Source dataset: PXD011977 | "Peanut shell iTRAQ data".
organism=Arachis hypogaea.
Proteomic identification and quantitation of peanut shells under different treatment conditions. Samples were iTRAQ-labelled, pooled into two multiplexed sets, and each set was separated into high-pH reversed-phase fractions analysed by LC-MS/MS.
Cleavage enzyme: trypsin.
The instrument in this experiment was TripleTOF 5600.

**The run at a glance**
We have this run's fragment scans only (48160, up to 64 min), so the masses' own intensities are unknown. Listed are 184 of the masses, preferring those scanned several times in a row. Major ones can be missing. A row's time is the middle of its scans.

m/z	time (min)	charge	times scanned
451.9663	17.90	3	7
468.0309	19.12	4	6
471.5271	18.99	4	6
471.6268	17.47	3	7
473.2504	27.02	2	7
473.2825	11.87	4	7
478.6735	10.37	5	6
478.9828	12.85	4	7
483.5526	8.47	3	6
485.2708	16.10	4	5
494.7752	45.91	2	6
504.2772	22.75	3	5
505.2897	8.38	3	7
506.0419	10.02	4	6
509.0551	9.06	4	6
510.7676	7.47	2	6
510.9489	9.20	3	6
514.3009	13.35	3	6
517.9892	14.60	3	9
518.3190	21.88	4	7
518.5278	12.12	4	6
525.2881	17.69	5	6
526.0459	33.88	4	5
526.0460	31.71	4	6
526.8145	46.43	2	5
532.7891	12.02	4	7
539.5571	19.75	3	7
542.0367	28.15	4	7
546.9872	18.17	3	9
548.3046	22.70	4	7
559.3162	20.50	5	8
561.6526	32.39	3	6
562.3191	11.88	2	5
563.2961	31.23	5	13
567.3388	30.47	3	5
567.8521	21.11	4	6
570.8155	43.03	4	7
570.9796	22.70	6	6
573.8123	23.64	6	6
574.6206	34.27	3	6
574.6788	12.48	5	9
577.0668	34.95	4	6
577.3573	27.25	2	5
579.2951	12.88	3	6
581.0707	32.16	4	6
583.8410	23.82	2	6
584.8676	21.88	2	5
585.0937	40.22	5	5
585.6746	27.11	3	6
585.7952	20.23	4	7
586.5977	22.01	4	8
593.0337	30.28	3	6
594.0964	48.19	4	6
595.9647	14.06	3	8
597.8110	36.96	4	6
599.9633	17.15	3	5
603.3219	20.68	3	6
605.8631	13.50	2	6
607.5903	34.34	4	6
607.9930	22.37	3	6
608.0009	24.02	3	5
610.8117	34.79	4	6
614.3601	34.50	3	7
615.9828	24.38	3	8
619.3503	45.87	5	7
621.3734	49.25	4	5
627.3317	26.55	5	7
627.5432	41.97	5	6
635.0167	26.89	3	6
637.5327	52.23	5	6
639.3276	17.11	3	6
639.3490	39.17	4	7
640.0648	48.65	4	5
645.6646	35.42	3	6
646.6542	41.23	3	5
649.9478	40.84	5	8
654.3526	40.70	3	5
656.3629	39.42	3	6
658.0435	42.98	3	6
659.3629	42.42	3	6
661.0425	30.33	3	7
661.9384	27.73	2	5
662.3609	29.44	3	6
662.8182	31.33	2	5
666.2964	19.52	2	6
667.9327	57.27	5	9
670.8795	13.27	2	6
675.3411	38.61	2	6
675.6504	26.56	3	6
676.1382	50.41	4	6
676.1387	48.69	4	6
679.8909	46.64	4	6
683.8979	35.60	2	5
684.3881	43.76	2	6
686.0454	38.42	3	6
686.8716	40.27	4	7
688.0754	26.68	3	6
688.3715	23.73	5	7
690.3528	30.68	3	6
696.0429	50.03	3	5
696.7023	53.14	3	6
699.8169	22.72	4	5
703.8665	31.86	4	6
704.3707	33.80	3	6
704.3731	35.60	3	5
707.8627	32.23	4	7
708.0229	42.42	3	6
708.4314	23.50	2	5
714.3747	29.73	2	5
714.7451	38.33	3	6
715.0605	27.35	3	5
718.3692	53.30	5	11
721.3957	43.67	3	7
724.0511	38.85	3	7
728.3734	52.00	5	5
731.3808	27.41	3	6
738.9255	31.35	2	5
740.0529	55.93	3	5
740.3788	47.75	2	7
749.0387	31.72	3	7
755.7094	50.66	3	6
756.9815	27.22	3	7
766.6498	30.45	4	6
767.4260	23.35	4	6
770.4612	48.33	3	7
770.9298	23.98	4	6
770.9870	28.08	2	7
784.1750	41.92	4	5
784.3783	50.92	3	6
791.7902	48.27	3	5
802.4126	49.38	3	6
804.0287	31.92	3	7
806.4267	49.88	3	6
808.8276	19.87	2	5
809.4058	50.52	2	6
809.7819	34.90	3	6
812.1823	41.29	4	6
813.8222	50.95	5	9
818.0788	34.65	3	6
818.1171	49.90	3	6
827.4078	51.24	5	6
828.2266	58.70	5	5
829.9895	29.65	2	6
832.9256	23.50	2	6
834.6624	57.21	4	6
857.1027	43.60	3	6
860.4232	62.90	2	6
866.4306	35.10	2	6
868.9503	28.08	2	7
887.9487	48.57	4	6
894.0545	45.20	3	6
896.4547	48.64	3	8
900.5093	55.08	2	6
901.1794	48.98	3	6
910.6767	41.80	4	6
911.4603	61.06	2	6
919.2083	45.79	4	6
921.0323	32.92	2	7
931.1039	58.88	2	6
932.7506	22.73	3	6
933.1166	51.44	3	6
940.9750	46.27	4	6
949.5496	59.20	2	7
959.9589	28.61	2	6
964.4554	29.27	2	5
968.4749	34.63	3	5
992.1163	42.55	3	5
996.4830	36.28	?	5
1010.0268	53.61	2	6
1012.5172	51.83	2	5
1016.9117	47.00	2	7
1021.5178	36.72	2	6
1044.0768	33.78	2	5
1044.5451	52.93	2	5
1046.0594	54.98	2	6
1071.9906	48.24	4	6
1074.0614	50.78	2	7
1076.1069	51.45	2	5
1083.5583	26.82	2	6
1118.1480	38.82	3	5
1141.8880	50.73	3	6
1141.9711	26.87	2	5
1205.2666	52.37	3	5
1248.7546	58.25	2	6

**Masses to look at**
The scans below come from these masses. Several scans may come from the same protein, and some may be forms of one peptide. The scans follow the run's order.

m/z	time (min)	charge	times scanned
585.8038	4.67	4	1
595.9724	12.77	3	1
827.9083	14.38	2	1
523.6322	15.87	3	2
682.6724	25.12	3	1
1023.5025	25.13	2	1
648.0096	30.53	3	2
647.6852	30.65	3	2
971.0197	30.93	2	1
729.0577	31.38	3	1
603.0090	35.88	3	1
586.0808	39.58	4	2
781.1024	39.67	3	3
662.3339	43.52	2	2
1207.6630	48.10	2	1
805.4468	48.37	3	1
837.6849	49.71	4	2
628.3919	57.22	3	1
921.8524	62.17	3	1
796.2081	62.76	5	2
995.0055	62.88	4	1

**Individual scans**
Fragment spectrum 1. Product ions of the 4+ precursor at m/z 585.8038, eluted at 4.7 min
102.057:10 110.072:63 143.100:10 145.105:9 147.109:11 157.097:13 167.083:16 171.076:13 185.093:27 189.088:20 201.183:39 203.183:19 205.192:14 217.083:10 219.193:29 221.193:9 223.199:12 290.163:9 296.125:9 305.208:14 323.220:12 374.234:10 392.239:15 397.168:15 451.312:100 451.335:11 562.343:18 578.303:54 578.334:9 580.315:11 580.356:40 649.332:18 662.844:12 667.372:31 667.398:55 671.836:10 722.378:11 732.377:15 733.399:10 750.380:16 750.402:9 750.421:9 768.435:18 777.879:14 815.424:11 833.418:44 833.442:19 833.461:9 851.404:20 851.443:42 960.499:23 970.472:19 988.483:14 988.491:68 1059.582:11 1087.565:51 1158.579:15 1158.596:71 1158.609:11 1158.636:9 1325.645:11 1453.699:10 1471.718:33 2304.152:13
Fragment matches: 451.312 -> y1, 580.356 -> y2, 667.398 -> y3, 768.435 -> y4, 392.239 -> b1, 578.303 -> b3, 649.332 -> b4, 750.402 -> b5, 851.443 -> b6, 988.491 -> b7, 1087.565 -> b8, 1158.609 -> b9, 671.836 -> b11++, 1471.718 -> b12, 562.343 -> y2-H2O, 750.421 -> y4-H2O, 732.377 -> b5-H2O, 833.442 -> b6-H2O, 970.472 -> b7-H2O, 662.844 -> b11-H2O++, 1453.699 -> b12-H2O, 777.879 -> b13-H2O++, 960.499 -> a7, 110.072 -> Imm-H, 305.208 -> cleaved tag
Ranking:
1. [iTRAQ8plex]-SADATTHVAPSETTSEK[iTRAQ8plex] 99%

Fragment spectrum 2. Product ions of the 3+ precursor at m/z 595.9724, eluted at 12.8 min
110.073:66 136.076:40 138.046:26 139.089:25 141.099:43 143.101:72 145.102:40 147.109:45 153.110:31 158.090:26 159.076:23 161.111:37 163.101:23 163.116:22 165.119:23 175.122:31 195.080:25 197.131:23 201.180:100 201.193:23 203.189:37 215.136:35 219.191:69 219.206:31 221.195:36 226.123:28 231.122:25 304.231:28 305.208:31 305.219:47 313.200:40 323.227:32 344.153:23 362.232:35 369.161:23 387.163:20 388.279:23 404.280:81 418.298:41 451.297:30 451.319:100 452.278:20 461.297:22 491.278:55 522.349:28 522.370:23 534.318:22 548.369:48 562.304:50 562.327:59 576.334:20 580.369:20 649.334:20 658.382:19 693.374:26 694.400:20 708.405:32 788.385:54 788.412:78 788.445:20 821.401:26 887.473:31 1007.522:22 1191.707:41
Fragment matches: 451.319 -> y1, 522.349 -> y2, 708.405 -> y4, 362.232 -> b1, 491.278 -> b2, 562.304 -> b3, 821.401 -> b5, 534.318 -> a3, 305.208 -> cleaved tag
Ranking:
1. [iTRAQ8plex]-GEAMQDAADAAK[iTRAQ8plex] 90%

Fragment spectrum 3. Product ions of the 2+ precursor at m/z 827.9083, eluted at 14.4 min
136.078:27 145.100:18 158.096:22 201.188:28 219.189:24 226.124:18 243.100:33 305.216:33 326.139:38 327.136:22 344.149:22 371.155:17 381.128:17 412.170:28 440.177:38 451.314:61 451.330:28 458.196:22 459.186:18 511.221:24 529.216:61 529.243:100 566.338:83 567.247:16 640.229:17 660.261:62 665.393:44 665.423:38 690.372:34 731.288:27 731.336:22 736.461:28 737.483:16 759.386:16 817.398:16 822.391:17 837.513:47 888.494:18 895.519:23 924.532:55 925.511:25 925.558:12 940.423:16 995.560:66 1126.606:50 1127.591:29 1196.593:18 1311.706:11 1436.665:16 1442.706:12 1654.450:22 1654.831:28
Fragment matches: 451.314 -> y1, 566.338 -> y2, 665.423 -> y3, 736.461 -> y4, 837.513 -> y5, 924.532 -> y6, 995.560 -> y7, 1126.606 -> y8, 1311.706 -> y10, 243.100 -> b2, 344.149 -> b3, 458.196 -> b4, 529.216 -> b5, 660.261 -> b6, 326.139 -> b3-H2O, 440.177 -> b4-H2O, 511.221 -> b5-H2O, 1654.831 -> parent, 305.216 -> cleaved tag
Ranking:
1. [Acetyl]-AETNAMASTAVDK[iTRAQ8plex] 99%

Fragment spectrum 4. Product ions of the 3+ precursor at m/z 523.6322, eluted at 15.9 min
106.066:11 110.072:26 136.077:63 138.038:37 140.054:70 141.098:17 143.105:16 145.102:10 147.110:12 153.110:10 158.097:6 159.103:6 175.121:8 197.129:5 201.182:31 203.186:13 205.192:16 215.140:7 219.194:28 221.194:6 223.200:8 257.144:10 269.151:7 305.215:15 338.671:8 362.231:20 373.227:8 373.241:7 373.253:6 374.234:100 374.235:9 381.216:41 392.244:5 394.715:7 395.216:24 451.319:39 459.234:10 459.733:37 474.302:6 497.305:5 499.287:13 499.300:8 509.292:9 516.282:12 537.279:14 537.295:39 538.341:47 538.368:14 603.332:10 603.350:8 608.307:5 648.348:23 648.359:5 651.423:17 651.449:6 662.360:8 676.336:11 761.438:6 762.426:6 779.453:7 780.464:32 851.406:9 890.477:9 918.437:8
Fragment matches: 451.319 -> y1, 538.341 -> y2, 780.464 -> y4, 676.336 -> b3, 499.287 -> b2-NH3, 648.348 -> a3, 305.215 -> cleaved tag
Ranking:
1. [iTRAQ8plex]-NPC[Carbamidomethyl]LIESK[iTRAQ8plex] 85%
2. another sequence or form 15%

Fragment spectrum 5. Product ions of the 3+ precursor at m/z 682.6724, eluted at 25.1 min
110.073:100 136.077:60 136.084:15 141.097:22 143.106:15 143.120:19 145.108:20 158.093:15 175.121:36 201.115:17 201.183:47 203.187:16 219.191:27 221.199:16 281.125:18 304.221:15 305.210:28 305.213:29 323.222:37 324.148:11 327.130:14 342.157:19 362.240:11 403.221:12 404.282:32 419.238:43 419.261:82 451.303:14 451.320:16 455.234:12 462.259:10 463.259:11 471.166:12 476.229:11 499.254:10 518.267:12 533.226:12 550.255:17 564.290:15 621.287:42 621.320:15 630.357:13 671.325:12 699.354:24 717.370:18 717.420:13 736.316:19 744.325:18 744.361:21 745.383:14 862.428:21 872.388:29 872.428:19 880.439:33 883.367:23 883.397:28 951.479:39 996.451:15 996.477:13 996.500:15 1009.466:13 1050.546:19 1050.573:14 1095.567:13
Fragment matches: 175.121 -> y1, 550.255 -> y6, 621.287 -> y7, 736.316 -> y8, 883.397 -> y9, 996.477 -> y10, 419.261 -> b1, 630.357 -> b4, 717.370 -> b5, 880.439 -> b6, 951.479 -> b7, 1050.546 -> b8, 158.093 -> y1-NH3, 533.226 -> y6-NH3, 862.428 -> b6-H2O, 136.077 -> Imm-Y, 305.210 -> cleaved tag
Ranking:
1. [iTRAQ8plex]-NPGGSYAVIFDAGSSGSR 99%

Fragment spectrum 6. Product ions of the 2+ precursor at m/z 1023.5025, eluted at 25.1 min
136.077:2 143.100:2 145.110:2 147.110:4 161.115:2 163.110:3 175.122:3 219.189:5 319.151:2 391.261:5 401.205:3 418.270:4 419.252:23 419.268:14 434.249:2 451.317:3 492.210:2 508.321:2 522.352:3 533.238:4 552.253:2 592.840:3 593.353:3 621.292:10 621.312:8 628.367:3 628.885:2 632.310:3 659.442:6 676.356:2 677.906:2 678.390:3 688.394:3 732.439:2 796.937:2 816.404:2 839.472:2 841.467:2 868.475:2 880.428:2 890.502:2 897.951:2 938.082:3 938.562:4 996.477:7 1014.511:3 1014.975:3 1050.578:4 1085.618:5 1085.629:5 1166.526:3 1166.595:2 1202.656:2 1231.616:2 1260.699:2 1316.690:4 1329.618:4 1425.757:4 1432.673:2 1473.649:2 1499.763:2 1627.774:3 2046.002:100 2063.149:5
The same neutral mass as scan 5, at another charge and at about the same time. Shared peaks include scan 5's b1, y1, y7 and y10.
Fragment matches: 175.122 -> y1, 621.292 -> y7, 996.477 -> y10, 1166.595 -> y12, 1329.618 -> y13, 1627.774 -> y17, 419.252 -> b1, 1425.757 -> b11, 533.238 -> y6-NH3, 391.261 -> a1, 1014.511 -> parent-H2O++, 136.077 -> Imm-Y
Ranking:
1. [iTRAQ8plex]-NPGGSYAVIFDAGSSGSR 90%

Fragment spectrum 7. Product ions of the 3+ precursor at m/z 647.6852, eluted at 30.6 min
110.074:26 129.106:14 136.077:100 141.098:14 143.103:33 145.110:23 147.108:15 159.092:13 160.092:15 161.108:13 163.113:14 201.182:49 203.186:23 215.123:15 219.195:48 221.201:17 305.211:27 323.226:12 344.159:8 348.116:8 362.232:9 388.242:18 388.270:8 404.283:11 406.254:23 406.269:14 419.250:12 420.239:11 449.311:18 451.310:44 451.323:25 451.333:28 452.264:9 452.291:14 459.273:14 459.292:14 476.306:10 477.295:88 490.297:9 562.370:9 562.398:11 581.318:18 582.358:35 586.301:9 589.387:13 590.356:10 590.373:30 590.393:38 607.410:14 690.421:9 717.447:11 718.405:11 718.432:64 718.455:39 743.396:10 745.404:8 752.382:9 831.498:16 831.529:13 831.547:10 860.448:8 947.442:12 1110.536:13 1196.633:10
Fragment matches: 451.323 -> y1, 582.358 -> y2, 745.404 -> y3, 860.448 -> y4, 1110.536 -> y6, 406.254 -> b1, 477.295 -> b2, 590.373 -> b3, 718.432 -> b4, 831.529 -> b5, 1196.633 -> b8, 459.292 -> b2-H2O, 449.311 -> a2, 136.077 -> Imm-Y, 305.211 -> cleaved tag
Ranking:
1. [iTRAQ8plex]-TAIQIYSDYMK[iTRAQ8plex] 99%

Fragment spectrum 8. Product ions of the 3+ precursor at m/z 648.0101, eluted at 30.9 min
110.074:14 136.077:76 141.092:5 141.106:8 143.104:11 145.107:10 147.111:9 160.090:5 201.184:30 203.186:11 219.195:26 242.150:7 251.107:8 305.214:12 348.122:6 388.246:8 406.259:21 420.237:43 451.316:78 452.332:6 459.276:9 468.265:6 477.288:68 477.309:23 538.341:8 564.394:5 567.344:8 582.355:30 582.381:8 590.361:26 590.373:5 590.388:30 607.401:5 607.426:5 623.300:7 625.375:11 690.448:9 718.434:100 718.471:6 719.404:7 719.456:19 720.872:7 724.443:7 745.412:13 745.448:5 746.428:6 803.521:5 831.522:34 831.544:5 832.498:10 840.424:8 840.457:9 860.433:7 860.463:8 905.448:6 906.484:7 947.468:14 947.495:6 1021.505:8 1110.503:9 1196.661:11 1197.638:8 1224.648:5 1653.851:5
Fragment matches: 451.316 -> y1, 582.355 -> y2, 745.412 -> y3, 860.463 -> y4, 947.468 -> y5, 406.259 -> b1, 477.288 -> b2, 590.388 -> b3, 718.434 -> b4, 831.522 -> b5, 1196.661 -> b8, 803.521 -> a5, 242.150 -> int IQ, 136.077 -> Imm-Y, 305.214 -> cleaved tag
Ranking:
1. [iTRAQ8plex]-TAIQIYSDYMK[iTRAQ8plex] with an M+1 precursor 85%
2. another sequence or form 15%

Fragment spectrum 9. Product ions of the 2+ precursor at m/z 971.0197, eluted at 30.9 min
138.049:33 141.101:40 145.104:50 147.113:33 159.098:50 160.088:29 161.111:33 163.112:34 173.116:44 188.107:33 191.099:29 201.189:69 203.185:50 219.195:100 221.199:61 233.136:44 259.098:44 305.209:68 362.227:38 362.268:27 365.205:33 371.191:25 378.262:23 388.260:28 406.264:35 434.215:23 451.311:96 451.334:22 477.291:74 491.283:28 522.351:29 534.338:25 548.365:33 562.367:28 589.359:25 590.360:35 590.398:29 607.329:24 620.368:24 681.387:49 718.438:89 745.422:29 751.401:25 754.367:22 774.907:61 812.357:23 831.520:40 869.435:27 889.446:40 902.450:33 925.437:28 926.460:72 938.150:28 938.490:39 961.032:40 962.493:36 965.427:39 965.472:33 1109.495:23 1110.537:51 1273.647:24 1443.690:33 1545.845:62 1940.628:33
The same neutral mass as scan 7, at another charge and at about the same time. Recurring here: that scan's b1, b2, b4, b5, y3 and y6.
Fragment matches: 451.311 -> y1, 745.422 -> y3, 1110.537 -> y6, 406.264 -> b1, 477.291 -> b2, 718.438 -> b4, 831.520 -> b5, 378.262 -> a1, 305.209 -> cleaved tag
Ranking:
1. [iTRAQ8plex]-TAIQIYSDYMK[iTRAQ8plex] 99%

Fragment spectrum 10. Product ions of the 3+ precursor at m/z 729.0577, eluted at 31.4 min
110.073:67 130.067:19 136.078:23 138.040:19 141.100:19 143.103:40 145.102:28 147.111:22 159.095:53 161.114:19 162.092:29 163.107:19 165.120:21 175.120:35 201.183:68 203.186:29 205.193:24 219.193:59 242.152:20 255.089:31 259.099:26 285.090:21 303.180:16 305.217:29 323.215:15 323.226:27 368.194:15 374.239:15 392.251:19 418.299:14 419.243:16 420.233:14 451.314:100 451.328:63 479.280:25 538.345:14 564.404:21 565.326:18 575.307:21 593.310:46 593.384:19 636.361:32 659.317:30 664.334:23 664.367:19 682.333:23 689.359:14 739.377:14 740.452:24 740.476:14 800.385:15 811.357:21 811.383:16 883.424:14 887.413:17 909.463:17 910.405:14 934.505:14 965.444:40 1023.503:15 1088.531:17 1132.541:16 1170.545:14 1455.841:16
Fragment matches: nothing assigned
Ranking: no reliable match

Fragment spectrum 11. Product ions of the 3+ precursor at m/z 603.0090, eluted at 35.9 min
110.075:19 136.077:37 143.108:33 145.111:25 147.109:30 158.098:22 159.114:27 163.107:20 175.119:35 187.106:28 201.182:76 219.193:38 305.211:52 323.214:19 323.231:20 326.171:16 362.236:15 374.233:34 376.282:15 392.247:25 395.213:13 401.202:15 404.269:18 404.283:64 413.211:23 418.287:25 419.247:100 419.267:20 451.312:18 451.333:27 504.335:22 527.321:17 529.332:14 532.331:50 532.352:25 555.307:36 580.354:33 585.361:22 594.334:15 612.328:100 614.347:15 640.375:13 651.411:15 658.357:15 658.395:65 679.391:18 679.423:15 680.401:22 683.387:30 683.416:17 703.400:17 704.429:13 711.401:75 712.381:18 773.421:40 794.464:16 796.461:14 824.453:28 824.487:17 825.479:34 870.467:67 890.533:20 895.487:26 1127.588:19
Fragment matches: 175.119 -> y1, 658.395 -> y6, 773.421 -> y7, 870.467 -> y8, 392.247 -> b1, 555.307 -> b2, 612.328 -> b3, 711.401 -> b4, 824.487 -> b5, 527.321 -> a2, 326.171 -> int IPD, 136.077 -> Imm-Y, 305.211 -> cleaved tag
Ranking:
1. [iTRAQ8plex]-SYGVLIPDQ[Deamidated]GIALR 95%

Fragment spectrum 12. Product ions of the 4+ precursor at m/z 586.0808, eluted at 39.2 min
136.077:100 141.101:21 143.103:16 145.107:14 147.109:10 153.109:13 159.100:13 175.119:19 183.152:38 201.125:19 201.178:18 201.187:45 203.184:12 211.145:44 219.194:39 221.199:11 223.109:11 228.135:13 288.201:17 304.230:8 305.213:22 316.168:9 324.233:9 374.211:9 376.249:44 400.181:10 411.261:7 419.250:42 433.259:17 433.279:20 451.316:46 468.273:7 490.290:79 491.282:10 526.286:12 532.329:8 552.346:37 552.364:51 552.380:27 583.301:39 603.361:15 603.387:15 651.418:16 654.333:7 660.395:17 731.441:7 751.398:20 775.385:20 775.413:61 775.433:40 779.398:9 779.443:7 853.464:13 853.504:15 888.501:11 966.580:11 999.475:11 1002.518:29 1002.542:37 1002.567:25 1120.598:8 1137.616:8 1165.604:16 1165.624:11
Fragment matches: 451.316 -> y1, 552.364 -> y2, 853.504 -> y5, 966.580 -> y6, 376.249 -> b1, 433.279 -> b2, 490.290 -> b3, 603.387 -> b4, 660.395 -> b5, 775.433 -> b6, 888.501 -> b7, 1002.542 -> b8, 1165.624 -> b9, 1137.616 -> a9, 228.135 -> int GGL, 400.181 -> int GDLN, 411.261 -> int PLIS, 526.286 -> int PLISD, 136.077 -> Imm-Y, 305.213 -> cleaved tag
Ranking:
1. [iTRAQ8plex]-AGGLGDLNYPLISDVTK[iTRAQ8plex] 99%

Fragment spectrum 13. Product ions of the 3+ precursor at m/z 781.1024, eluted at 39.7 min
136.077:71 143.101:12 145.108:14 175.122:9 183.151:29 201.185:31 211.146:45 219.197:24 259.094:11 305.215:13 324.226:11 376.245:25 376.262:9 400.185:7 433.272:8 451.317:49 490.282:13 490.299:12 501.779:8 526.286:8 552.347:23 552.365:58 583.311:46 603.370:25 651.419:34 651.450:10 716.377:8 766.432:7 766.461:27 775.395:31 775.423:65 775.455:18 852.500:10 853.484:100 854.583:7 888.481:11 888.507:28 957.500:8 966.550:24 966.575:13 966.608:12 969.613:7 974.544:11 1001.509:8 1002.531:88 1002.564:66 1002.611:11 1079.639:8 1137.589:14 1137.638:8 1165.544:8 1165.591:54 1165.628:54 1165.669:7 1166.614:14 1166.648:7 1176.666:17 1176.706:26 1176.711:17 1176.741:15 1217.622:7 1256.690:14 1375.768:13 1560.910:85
The same neutral mass as scan 12, at another charge and at about the same time. Shared peaks include that scan's b6, b7, b8, b9, y1, y2, y5 and y6.
Fragment matches: 451.317 -> y1, 552.365 -> y2, 766.461 -> y4, 853.484 -> y5, 966.575 -> y6, 1176.711 -> y8, 376.245 -> b1, 433.272 -> b2, 490.299 -> b3, 603.370 -> b4, 775.423 -> b6, 888.507 -> b7, 1002.564 -> b8, 1165.628 -> b9, 1375.768 -> b11, 775.455 -> y11-NH3++, 974.544 -> y16-H2O++, 324.226 -> int PLI, 400.185 -> int GDLN, 526.286 -> int PLISD, 136.077 -> Imm-Y
Ranking:
1. [iTRAQ8plex]-AGGLGDLNYPLISDVTK[iTRAQ8plex] 99%

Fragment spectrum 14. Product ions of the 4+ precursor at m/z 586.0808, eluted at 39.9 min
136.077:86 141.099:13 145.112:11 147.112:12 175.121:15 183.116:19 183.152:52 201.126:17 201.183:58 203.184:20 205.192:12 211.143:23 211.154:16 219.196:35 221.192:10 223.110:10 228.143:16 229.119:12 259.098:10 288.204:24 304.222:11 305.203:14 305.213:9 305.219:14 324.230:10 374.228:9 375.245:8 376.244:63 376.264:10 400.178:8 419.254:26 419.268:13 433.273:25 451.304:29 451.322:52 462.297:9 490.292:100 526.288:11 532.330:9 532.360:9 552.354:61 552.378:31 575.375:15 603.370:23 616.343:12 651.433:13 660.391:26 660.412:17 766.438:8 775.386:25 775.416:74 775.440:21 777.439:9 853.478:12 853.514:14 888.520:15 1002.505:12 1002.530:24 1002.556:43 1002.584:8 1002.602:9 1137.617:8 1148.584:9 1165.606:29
The same precursor as scan 12. Recurring here: that scan's b3, b5, b6, b7, b8, b9, y1 and y2.
Fragment matches: 451.322 -> y1, 552.354 -> y2, 651.433 -> y3, 853.478 -> y5, 376.244 -> b1, 433.273 -> b2, 490.292 -> b3, 603.370 -> b4, 660.391 -> b5, 775.416 -> b6, 888.520 -> b7, 1002.556 -> b8, 1165.606 -> b9, 775.440 -> y11-NH3++, 1148.584 -> b9-NH3, 462.297 -> a3, 575.375 -> a4, 1137.617 -> a9, 211.143 -> int PL, 229.119 -> int DL, 400.178 -> int GDLN, 526.288 -> int PLISD, 136.077 -> Imm-Y, 305.213 -> cleaved tag
Ranking:
1. [iTRAQ8plex]-AGGLGDLNYPLISDVTK[iTRAQ8plex] 99%

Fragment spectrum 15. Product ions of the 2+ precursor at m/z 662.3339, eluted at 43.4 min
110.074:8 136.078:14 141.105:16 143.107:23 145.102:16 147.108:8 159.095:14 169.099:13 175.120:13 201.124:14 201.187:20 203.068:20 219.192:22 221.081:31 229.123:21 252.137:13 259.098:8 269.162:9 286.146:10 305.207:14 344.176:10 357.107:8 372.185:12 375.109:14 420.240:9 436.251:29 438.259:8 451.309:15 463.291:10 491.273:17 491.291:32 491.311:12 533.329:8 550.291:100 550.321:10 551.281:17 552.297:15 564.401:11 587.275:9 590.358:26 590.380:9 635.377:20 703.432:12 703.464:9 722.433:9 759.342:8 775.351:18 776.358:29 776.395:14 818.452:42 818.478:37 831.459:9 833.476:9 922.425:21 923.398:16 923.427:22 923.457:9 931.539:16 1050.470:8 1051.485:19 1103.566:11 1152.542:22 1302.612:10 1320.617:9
Fragment matches: 221.081 -> y2, 491.291 -> b1, 590.358 -> b2, 703.432 -> b3, 818.478 -> b4, 931.539 -> b5, 203.068 -> y2-H2O, 375.109 -> y4-H2O, 463.291 -> a1
Ranking:
1. [iTRAQ8plex]-WVLDIGDSD 99%

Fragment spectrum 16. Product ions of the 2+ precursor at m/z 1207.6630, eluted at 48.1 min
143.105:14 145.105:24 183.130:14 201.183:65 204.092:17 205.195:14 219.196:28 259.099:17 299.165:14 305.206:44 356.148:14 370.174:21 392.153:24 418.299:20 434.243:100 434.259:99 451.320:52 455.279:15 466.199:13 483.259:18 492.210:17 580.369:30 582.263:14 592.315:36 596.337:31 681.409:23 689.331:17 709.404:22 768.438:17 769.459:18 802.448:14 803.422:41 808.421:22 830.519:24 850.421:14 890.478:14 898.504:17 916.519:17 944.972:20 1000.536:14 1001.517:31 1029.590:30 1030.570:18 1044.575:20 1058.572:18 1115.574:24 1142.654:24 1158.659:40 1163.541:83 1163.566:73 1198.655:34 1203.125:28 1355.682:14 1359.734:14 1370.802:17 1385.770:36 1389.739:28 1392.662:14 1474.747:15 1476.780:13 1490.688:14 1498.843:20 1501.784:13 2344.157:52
Fragment matches: 451.320 -> y1, 580.369 -> y2, 681.409 -> y3, 768.438 -> y4, 1044.575 -> y6, 1385.770 -> y9, 1498.843 -> y10, 434.259 -> b1, 803.422 -> b5, 916.519 -> b6, 1029.590 -> b7, 1142.654 -> b8, 1370.802 -> b10, 898.504 -> b6-H2O, 370.174 -> int PSAN, 483.259 -> int PSANL, 596.337 -> int PSANLI
Ranking:
1. [iTRAQ8plex]-EPSANLILLDYISTEK[iTRAQ8plex] 99%

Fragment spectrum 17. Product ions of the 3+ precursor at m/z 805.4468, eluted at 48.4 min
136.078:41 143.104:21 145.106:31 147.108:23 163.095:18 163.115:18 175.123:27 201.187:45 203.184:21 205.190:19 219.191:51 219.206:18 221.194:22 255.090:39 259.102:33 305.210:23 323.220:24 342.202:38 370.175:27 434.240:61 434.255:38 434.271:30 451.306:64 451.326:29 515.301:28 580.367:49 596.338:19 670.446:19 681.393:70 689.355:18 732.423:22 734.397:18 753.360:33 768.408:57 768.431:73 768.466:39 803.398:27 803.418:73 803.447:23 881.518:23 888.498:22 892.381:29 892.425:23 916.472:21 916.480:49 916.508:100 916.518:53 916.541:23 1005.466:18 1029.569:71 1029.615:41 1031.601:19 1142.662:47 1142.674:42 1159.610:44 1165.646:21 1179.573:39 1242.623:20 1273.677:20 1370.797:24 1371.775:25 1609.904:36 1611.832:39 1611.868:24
The same neutral mass as scan 16, in a different charge state and at about the same time. Shared peaks include scan 16's b5, b6, b7, b8, b10, y1, y2 and y4.
Fragment matches: 451.326 -> y1, 580.367 -> y2, 768.431 -> y4, 881.518 -> y5, 1159.610 -> y7, 434.255 -> b1, 803.418 -> b5, 916.508 -> b6, 1029.569 -> b7, 1142.674 -> b8, 1370.797 -> b10, 342.202 -> int LLD, 370.175 -> int PSAN, 596.338 -> int PSANLI, 136.078 -> Imm-Y, 305.210 -> cleaved tag
Ranking:
1. [iTRAQ8plex]-EPSANLILLDYISTEK[iTRAQ8plex] 99%

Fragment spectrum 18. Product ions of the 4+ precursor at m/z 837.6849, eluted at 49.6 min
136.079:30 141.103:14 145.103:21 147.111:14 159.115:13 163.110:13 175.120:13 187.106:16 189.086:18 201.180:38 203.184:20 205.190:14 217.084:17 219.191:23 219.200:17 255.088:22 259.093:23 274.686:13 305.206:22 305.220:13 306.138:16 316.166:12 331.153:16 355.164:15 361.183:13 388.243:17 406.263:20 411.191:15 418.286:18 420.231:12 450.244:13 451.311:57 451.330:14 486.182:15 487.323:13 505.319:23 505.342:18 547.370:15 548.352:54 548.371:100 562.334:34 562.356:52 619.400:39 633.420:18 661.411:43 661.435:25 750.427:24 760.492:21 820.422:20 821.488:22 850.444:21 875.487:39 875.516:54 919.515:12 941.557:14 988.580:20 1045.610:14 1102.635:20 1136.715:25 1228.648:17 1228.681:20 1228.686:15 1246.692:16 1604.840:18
Fragment matches: 451.311 -> y1, 548.371 -> y2, 274.686 -> y2++, 619.400 -> y3, 821.488 -> y5, 406.263 -> b1, 505.319 -> b2, 562.356 -> b3, 661.411 -> b4, 760.492 -> b5, 875.516 -> b6, 988.580 -> b7, 1045.610 -> b8, 1102.635 -> b9, 1246.692 -> b11, 1604.840 -> b14, 875.487 -> y6-NH3, 487.323 -> b2-H2O, 1228.686 -> b11-H2O, 633.420 -> a4, 187.106 -> int SV
Ranking:
1. [iTRAQ8plex]-TVGVVDLGGGSVQMAYAISETDAAMAPK[iTRAQ8plex] with an M+1 precursor 98%

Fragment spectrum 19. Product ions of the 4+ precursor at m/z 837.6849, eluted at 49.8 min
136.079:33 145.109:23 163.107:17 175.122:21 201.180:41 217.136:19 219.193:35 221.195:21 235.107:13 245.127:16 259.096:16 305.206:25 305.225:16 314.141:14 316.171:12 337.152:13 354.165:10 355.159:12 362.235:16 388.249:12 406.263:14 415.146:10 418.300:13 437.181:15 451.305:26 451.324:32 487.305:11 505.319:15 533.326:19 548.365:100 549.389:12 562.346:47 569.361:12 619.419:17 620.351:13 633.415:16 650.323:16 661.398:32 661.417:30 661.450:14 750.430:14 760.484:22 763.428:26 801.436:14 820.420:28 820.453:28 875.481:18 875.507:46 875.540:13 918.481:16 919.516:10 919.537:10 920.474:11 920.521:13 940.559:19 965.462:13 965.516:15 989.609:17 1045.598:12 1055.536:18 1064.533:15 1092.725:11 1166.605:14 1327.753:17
Fragment matches: 451.324 -> y1, 548.365 -> y2, 619.419 -> y3, 406.263 -> b1, 505.319 -> b2, 562.346 -> b3, 661.417 -> b4, 760.484 -> b5, 875.507 -> b6, 1327.753 -> b12-H2O, 437.181 -> int MAYA
Ranking:
1. [iTRAQ8plex]-TVGVVDLGGGSVQMAYAISETDAAMAPK[iTRAQ8plex] with an M+1 precursor 70%
2. [iTRAQ8plex]-TVGVVDLGGGSVQ[Deamidated]MAYAISETDAAMAPK[iTRAQ8plex] 20%
The extra dalton could be deamidation or an isotope peak.

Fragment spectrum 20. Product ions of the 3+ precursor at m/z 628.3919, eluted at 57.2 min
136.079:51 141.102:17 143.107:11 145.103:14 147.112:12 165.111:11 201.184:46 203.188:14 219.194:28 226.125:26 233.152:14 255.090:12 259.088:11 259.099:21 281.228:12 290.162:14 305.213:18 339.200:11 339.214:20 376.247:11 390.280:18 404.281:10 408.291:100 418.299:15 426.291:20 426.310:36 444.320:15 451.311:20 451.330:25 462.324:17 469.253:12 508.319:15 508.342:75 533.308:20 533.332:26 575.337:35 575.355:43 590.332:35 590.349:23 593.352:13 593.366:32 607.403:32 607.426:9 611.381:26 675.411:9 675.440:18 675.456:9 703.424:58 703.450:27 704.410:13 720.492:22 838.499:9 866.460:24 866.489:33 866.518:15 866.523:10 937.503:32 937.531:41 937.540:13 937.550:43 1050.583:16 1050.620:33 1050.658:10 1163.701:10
Fragment matches: 451.311 -> y1, 508.342 -> y2, 607.403 -> y3, 720.492 -> y4, 418.299 -> b1, 533.332 -> b2, 590.349 -> b3, 703.424 -> b4, 866.489 -> b5, 937.531 -> b6, 1050.620 -> b7, 1163.701 -> b8, 675.440 -> a4, 838.499 -> a5, 136.079 -> Imm-Y, 305.213 -> cleaved tag
Ranking:
1. [iTRAQ8plex]-LDGIYALLLVGK[iTRAQ8plex] 99%

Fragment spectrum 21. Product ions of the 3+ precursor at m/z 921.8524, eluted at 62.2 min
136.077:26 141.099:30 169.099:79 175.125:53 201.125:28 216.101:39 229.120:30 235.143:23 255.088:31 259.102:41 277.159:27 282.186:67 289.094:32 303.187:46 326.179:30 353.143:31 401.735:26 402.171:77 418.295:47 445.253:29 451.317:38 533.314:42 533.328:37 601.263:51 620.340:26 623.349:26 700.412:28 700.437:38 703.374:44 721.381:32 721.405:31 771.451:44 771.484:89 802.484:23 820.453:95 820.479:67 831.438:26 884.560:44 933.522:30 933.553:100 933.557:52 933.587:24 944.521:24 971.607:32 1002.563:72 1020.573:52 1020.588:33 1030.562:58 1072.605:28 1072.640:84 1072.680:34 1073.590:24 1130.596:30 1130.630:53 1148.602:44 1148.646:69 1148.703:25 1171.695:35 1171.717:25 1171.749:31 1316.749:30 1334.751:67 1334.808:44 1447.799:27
Fragment matches: 700.437 -> y6, 771.484 -> y7, 884.560 -> y8, 971.607 -> y9, 1072.640 -> y10, 1171.695 -> y11, 1334.751 -> y12, 1072.605 -> y20++, 418.295 -> b1, 533.328 -> b2, 721.405 -> b4, 820.479 -> b5, 933.557 -> b6, 1020.588 -> b7, 1148.646 -> b8, 1316.749 -> b10, 1002.563 -> b7-H2O, 1130.630 -> b8-H2O, 136.077 -> Imm-Y
Ranking:
1. [iTRAQ8plex]-LDSTVLSQPAIYVTSLAAVELLR 99%

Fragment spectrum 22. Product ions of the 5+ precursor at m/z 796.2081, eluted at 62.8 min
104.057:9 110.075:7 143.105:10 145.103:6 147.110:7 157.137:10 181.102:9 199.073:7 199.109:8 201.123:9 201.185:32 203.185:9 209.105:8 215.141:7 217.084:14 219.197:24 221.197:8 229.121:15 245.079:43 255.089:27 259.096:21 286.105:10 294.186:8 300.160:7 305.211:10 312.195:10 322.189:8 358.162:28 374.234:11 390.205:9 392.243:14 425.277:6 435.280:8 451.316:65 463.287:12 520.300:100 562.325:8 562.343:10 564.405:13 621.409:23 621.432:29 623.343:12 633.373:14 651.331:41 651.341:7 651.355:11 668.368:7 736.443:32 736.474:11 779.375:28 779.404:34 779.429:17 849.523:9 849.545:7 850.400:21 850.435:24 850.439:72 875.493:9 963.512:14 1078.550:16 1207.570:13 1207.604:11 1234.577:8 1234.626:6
Fragment matches: 451.316 -> y1, 564.405 -> y2, 621.432 -> y3, 736.443 -> y4, 849.545 -> y5, 425.277 -> y5++, 392.243 -> b1, 463.287 -> b2, 520.300 -> b3, 651.341 -> b4, 779.404 -> b5, 850.439 -> b6, 963.512 -> b7, 1078.550 -> b8, 1207.604 -> b9, 435.280 -> a2, 322.189 -> int LHA, 358.162 -> int IDE, 633.373 -> int PTLLHA, 305.211 -> cleaved tag
Ranking:
1. [iTRAQ8plex]-SAGMQAIDEIVPTLLHALEDDETSDTALDGLK[iTRAQ8plex] 90%

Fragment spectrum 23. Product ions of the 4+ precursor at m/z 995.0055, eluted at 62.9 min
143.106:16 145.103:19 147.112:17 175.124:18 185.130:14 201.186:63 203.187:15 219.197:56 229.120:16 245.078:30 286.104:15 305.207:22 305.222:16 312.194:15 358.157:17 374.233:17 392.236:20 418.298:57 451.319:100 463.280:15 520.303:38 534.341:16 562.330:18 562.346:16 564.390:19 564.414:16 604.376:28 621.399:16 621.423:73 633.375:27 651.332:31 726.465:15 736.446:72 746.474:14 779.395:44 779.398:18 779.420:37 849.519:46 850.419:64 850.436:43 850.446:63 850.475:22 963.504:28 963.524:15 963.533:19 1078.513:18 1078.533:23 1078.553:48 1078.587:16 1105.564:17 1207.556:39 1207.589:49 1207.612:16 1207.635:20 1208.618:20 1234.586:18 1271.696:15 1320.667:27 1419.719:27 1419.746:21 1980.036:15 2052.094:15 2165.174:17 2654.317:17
The same neutral mass as scan 22, at another charge and at about the same time. Recurring here: scan 22's b5, b6, b7, b8, b9, y1, y3 and y4.
Fragment matches: 451.319 -> y1, 621.423 -> y3, 736.446 -> y4, 849.519 -> y5, 463.280 -> b2, 520.303 -> b3, 651.332 -> b4, 779.398 -> b5, 850.436 -> b6, 963.524 -> b7, 1078.553 -> b8, 1207.589 -> b9, 1320.667 -> b10, 1419.746 -> b11, 2052.094 -> b17, 2165.174 -> b18, 358.157 -> int IDE, 562.330 -> int PTLLH
Ranking:
1. [iTRAQ8plex]-SAGMQAIDEIVPTLLHALEDDETSDTALDGLK[iTRAQ8plex] 99%

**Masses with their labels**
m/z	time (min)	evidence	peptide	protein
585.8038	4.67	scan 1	[iTRAQ8plex]-SADATTHVAPSETTSEK[iTRAQ8plex]	dihydrolipoyllysine-residue succinyltransferase (A0A445C3D4)
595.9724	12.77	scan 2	[iTRAQ8plex]-GEAMQDAADAAK[iTRAQ8plex]	Malonyl-CoA:ACP transacylase (MAT) domain-containing protein (A0A445EVS9)
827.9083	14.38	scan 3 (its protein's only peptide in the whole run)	[Acetyl]-AETNAMASTAVDK[iTRAQ8plex]	Pinin/SDK/MemA protein domain-containing protein (A0A444WZJ7) (rests on one peptide)
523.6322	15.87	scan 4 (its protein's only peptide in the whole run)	[iTRAQ8plex]-NPC[Carbamidomethyl]LIESK[iTRAQ8plex]	Protein FAR1-RELATED SEQUENCE (A0A445D5C3) (rests on one peptide)
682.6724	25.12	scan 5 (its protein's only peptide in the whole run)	[iTRAQ8plex]-NPGGSYAVIFDAGSSGSR	Apyrase (A0A445CT59) (rests on one peptide)
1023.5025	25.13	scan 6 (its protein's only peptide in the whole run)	[iTRAQ8plex]-NPGGSYAVIFDAGSSGSR	Apyrase (A0A445CT59) (rests on one peptide)
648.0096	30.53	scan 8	[iTRAQ8plex]-TAIQIYSDYMK[iTRAQ8plex] with an M+1 precursor	Beta-amylase (A0A445E0P5)
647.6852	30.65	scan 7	[iTRAQ8plex]-TAIQIYSDYMK[iTRAQ8plex]	Beta-amylase (A0A445E0P5)
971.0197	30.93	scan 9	[iTRAQ8plex]-TAIQIYSDYMK[iTRAQ8plex]	Beta-amylase (A0A445E0P5)
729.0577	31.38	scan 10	unassigned	-
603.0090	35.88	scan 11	[iTRAQ8plex]-SYGVLIPDQ[Deamidated]GIALR	thioredoxin-dependent peroxiredoxin (A0A445E7Y2)
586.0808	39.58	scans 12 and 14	[iTRAQ8plex]-AGGLGDLNYPLISDVTK[iTRAQ8plex]	thioredoxin-dependent peroxiredoxin (A0A445E7Y2)
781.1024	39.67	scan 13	[iTRAQ8plex]-AGGLGDLNYPLISDVTK[iTRAQ8plex]	thioredoxin-dependent peroxiredoxin (A0A445E7Y2)
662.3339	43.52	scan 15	[iTRAQ8plex]-WVLDIGDSD	Beta-amylase (A0A445E0P5)
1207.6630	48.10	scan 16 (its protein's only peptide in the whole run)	[iTRAQ8plex]-EPSANLILLDYISTEK[iTRAQ8plex]	MPN domain-containing protein (A0A445C2Z7) (rests on one peptide)
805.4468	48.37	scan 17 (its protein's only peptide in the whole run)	[iTRAQ8plex]-EPSANLILLDYISTEK[iTRAQ8plex]	MPN domain-containing protein (A0A445C2Z7) (rests on one peptide)
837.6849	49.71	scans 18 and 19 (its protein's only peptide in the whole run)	[iTRAQ8plex]-TVGVVDLGGGSVQMAYAISETDAAMAPK[iTRAQ8plex] with an M+1 precursor	Apyrase (A0A445CT59) (rests on one peptide)
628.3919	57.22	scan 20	[iTRAQ8plex]-LDGIYALLLVGK[iTRAQ8plex]	TOG domain-containing protein (A0A445CP60)
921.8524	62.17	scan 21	[iTRAQ8plex]-LDSTVLSQPAIYVTSLAAVELLR	Malonyl-CoA:ACP transacylase (MAT) domain-containing protein (A0A445EVS9)
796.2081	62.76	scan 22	[iTRAQ8plex]-SAGMQAIDEIVPTLLHALEDDETSDTALDGLK[iTRAQ8plex]	TOG domain-containing protein (A0A445CP60)
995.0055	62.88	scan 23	[iTRAQ8plex]-SAGMQAIDEIVPTLLHALEDDETSDTALDGLK[iTRAQ8plex]	TOG domain-containing protein (A0A445CP60)

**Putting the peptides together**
- Scans 2 and 21: 2 peptides of Malonyl-CoA:ACP transacylase (MAT) domain-containing protein (Ahy_A01g004327, A0A445EVS9). These scans cover residues 271-293 and 338-349 of its 523 residues.
- Scans 5, 6, 18 and 19: 2 peptides of Apyrase (Ahy_A06g029304, A0A445CT59). These scans cover residues 63-80 and 289-316 of its 544 residues.
- Scans 7, 8, 9 and 15: 2 peptides of Beta-amylase (Ahy_A03g015471, A0A445E0P5). These scans cover residues 111-119 and 150-160 of its 496 residues.
- Scans 11, 12, 13 and 14: 2 peptides of thioredoxin-dependent peroxiredoxin (Ahy_A02g005667, A0A445E7Y2). These scans cover residues 163-179 and 184-197 of its 268 residues.
- Scans 20, 22 and 23: 2 peptides of TOG domain-containing protein (Ahy_A06g027591, A0A445CP60). These scans cover residues 471-482 and 2028-2059 of its 2713 residues.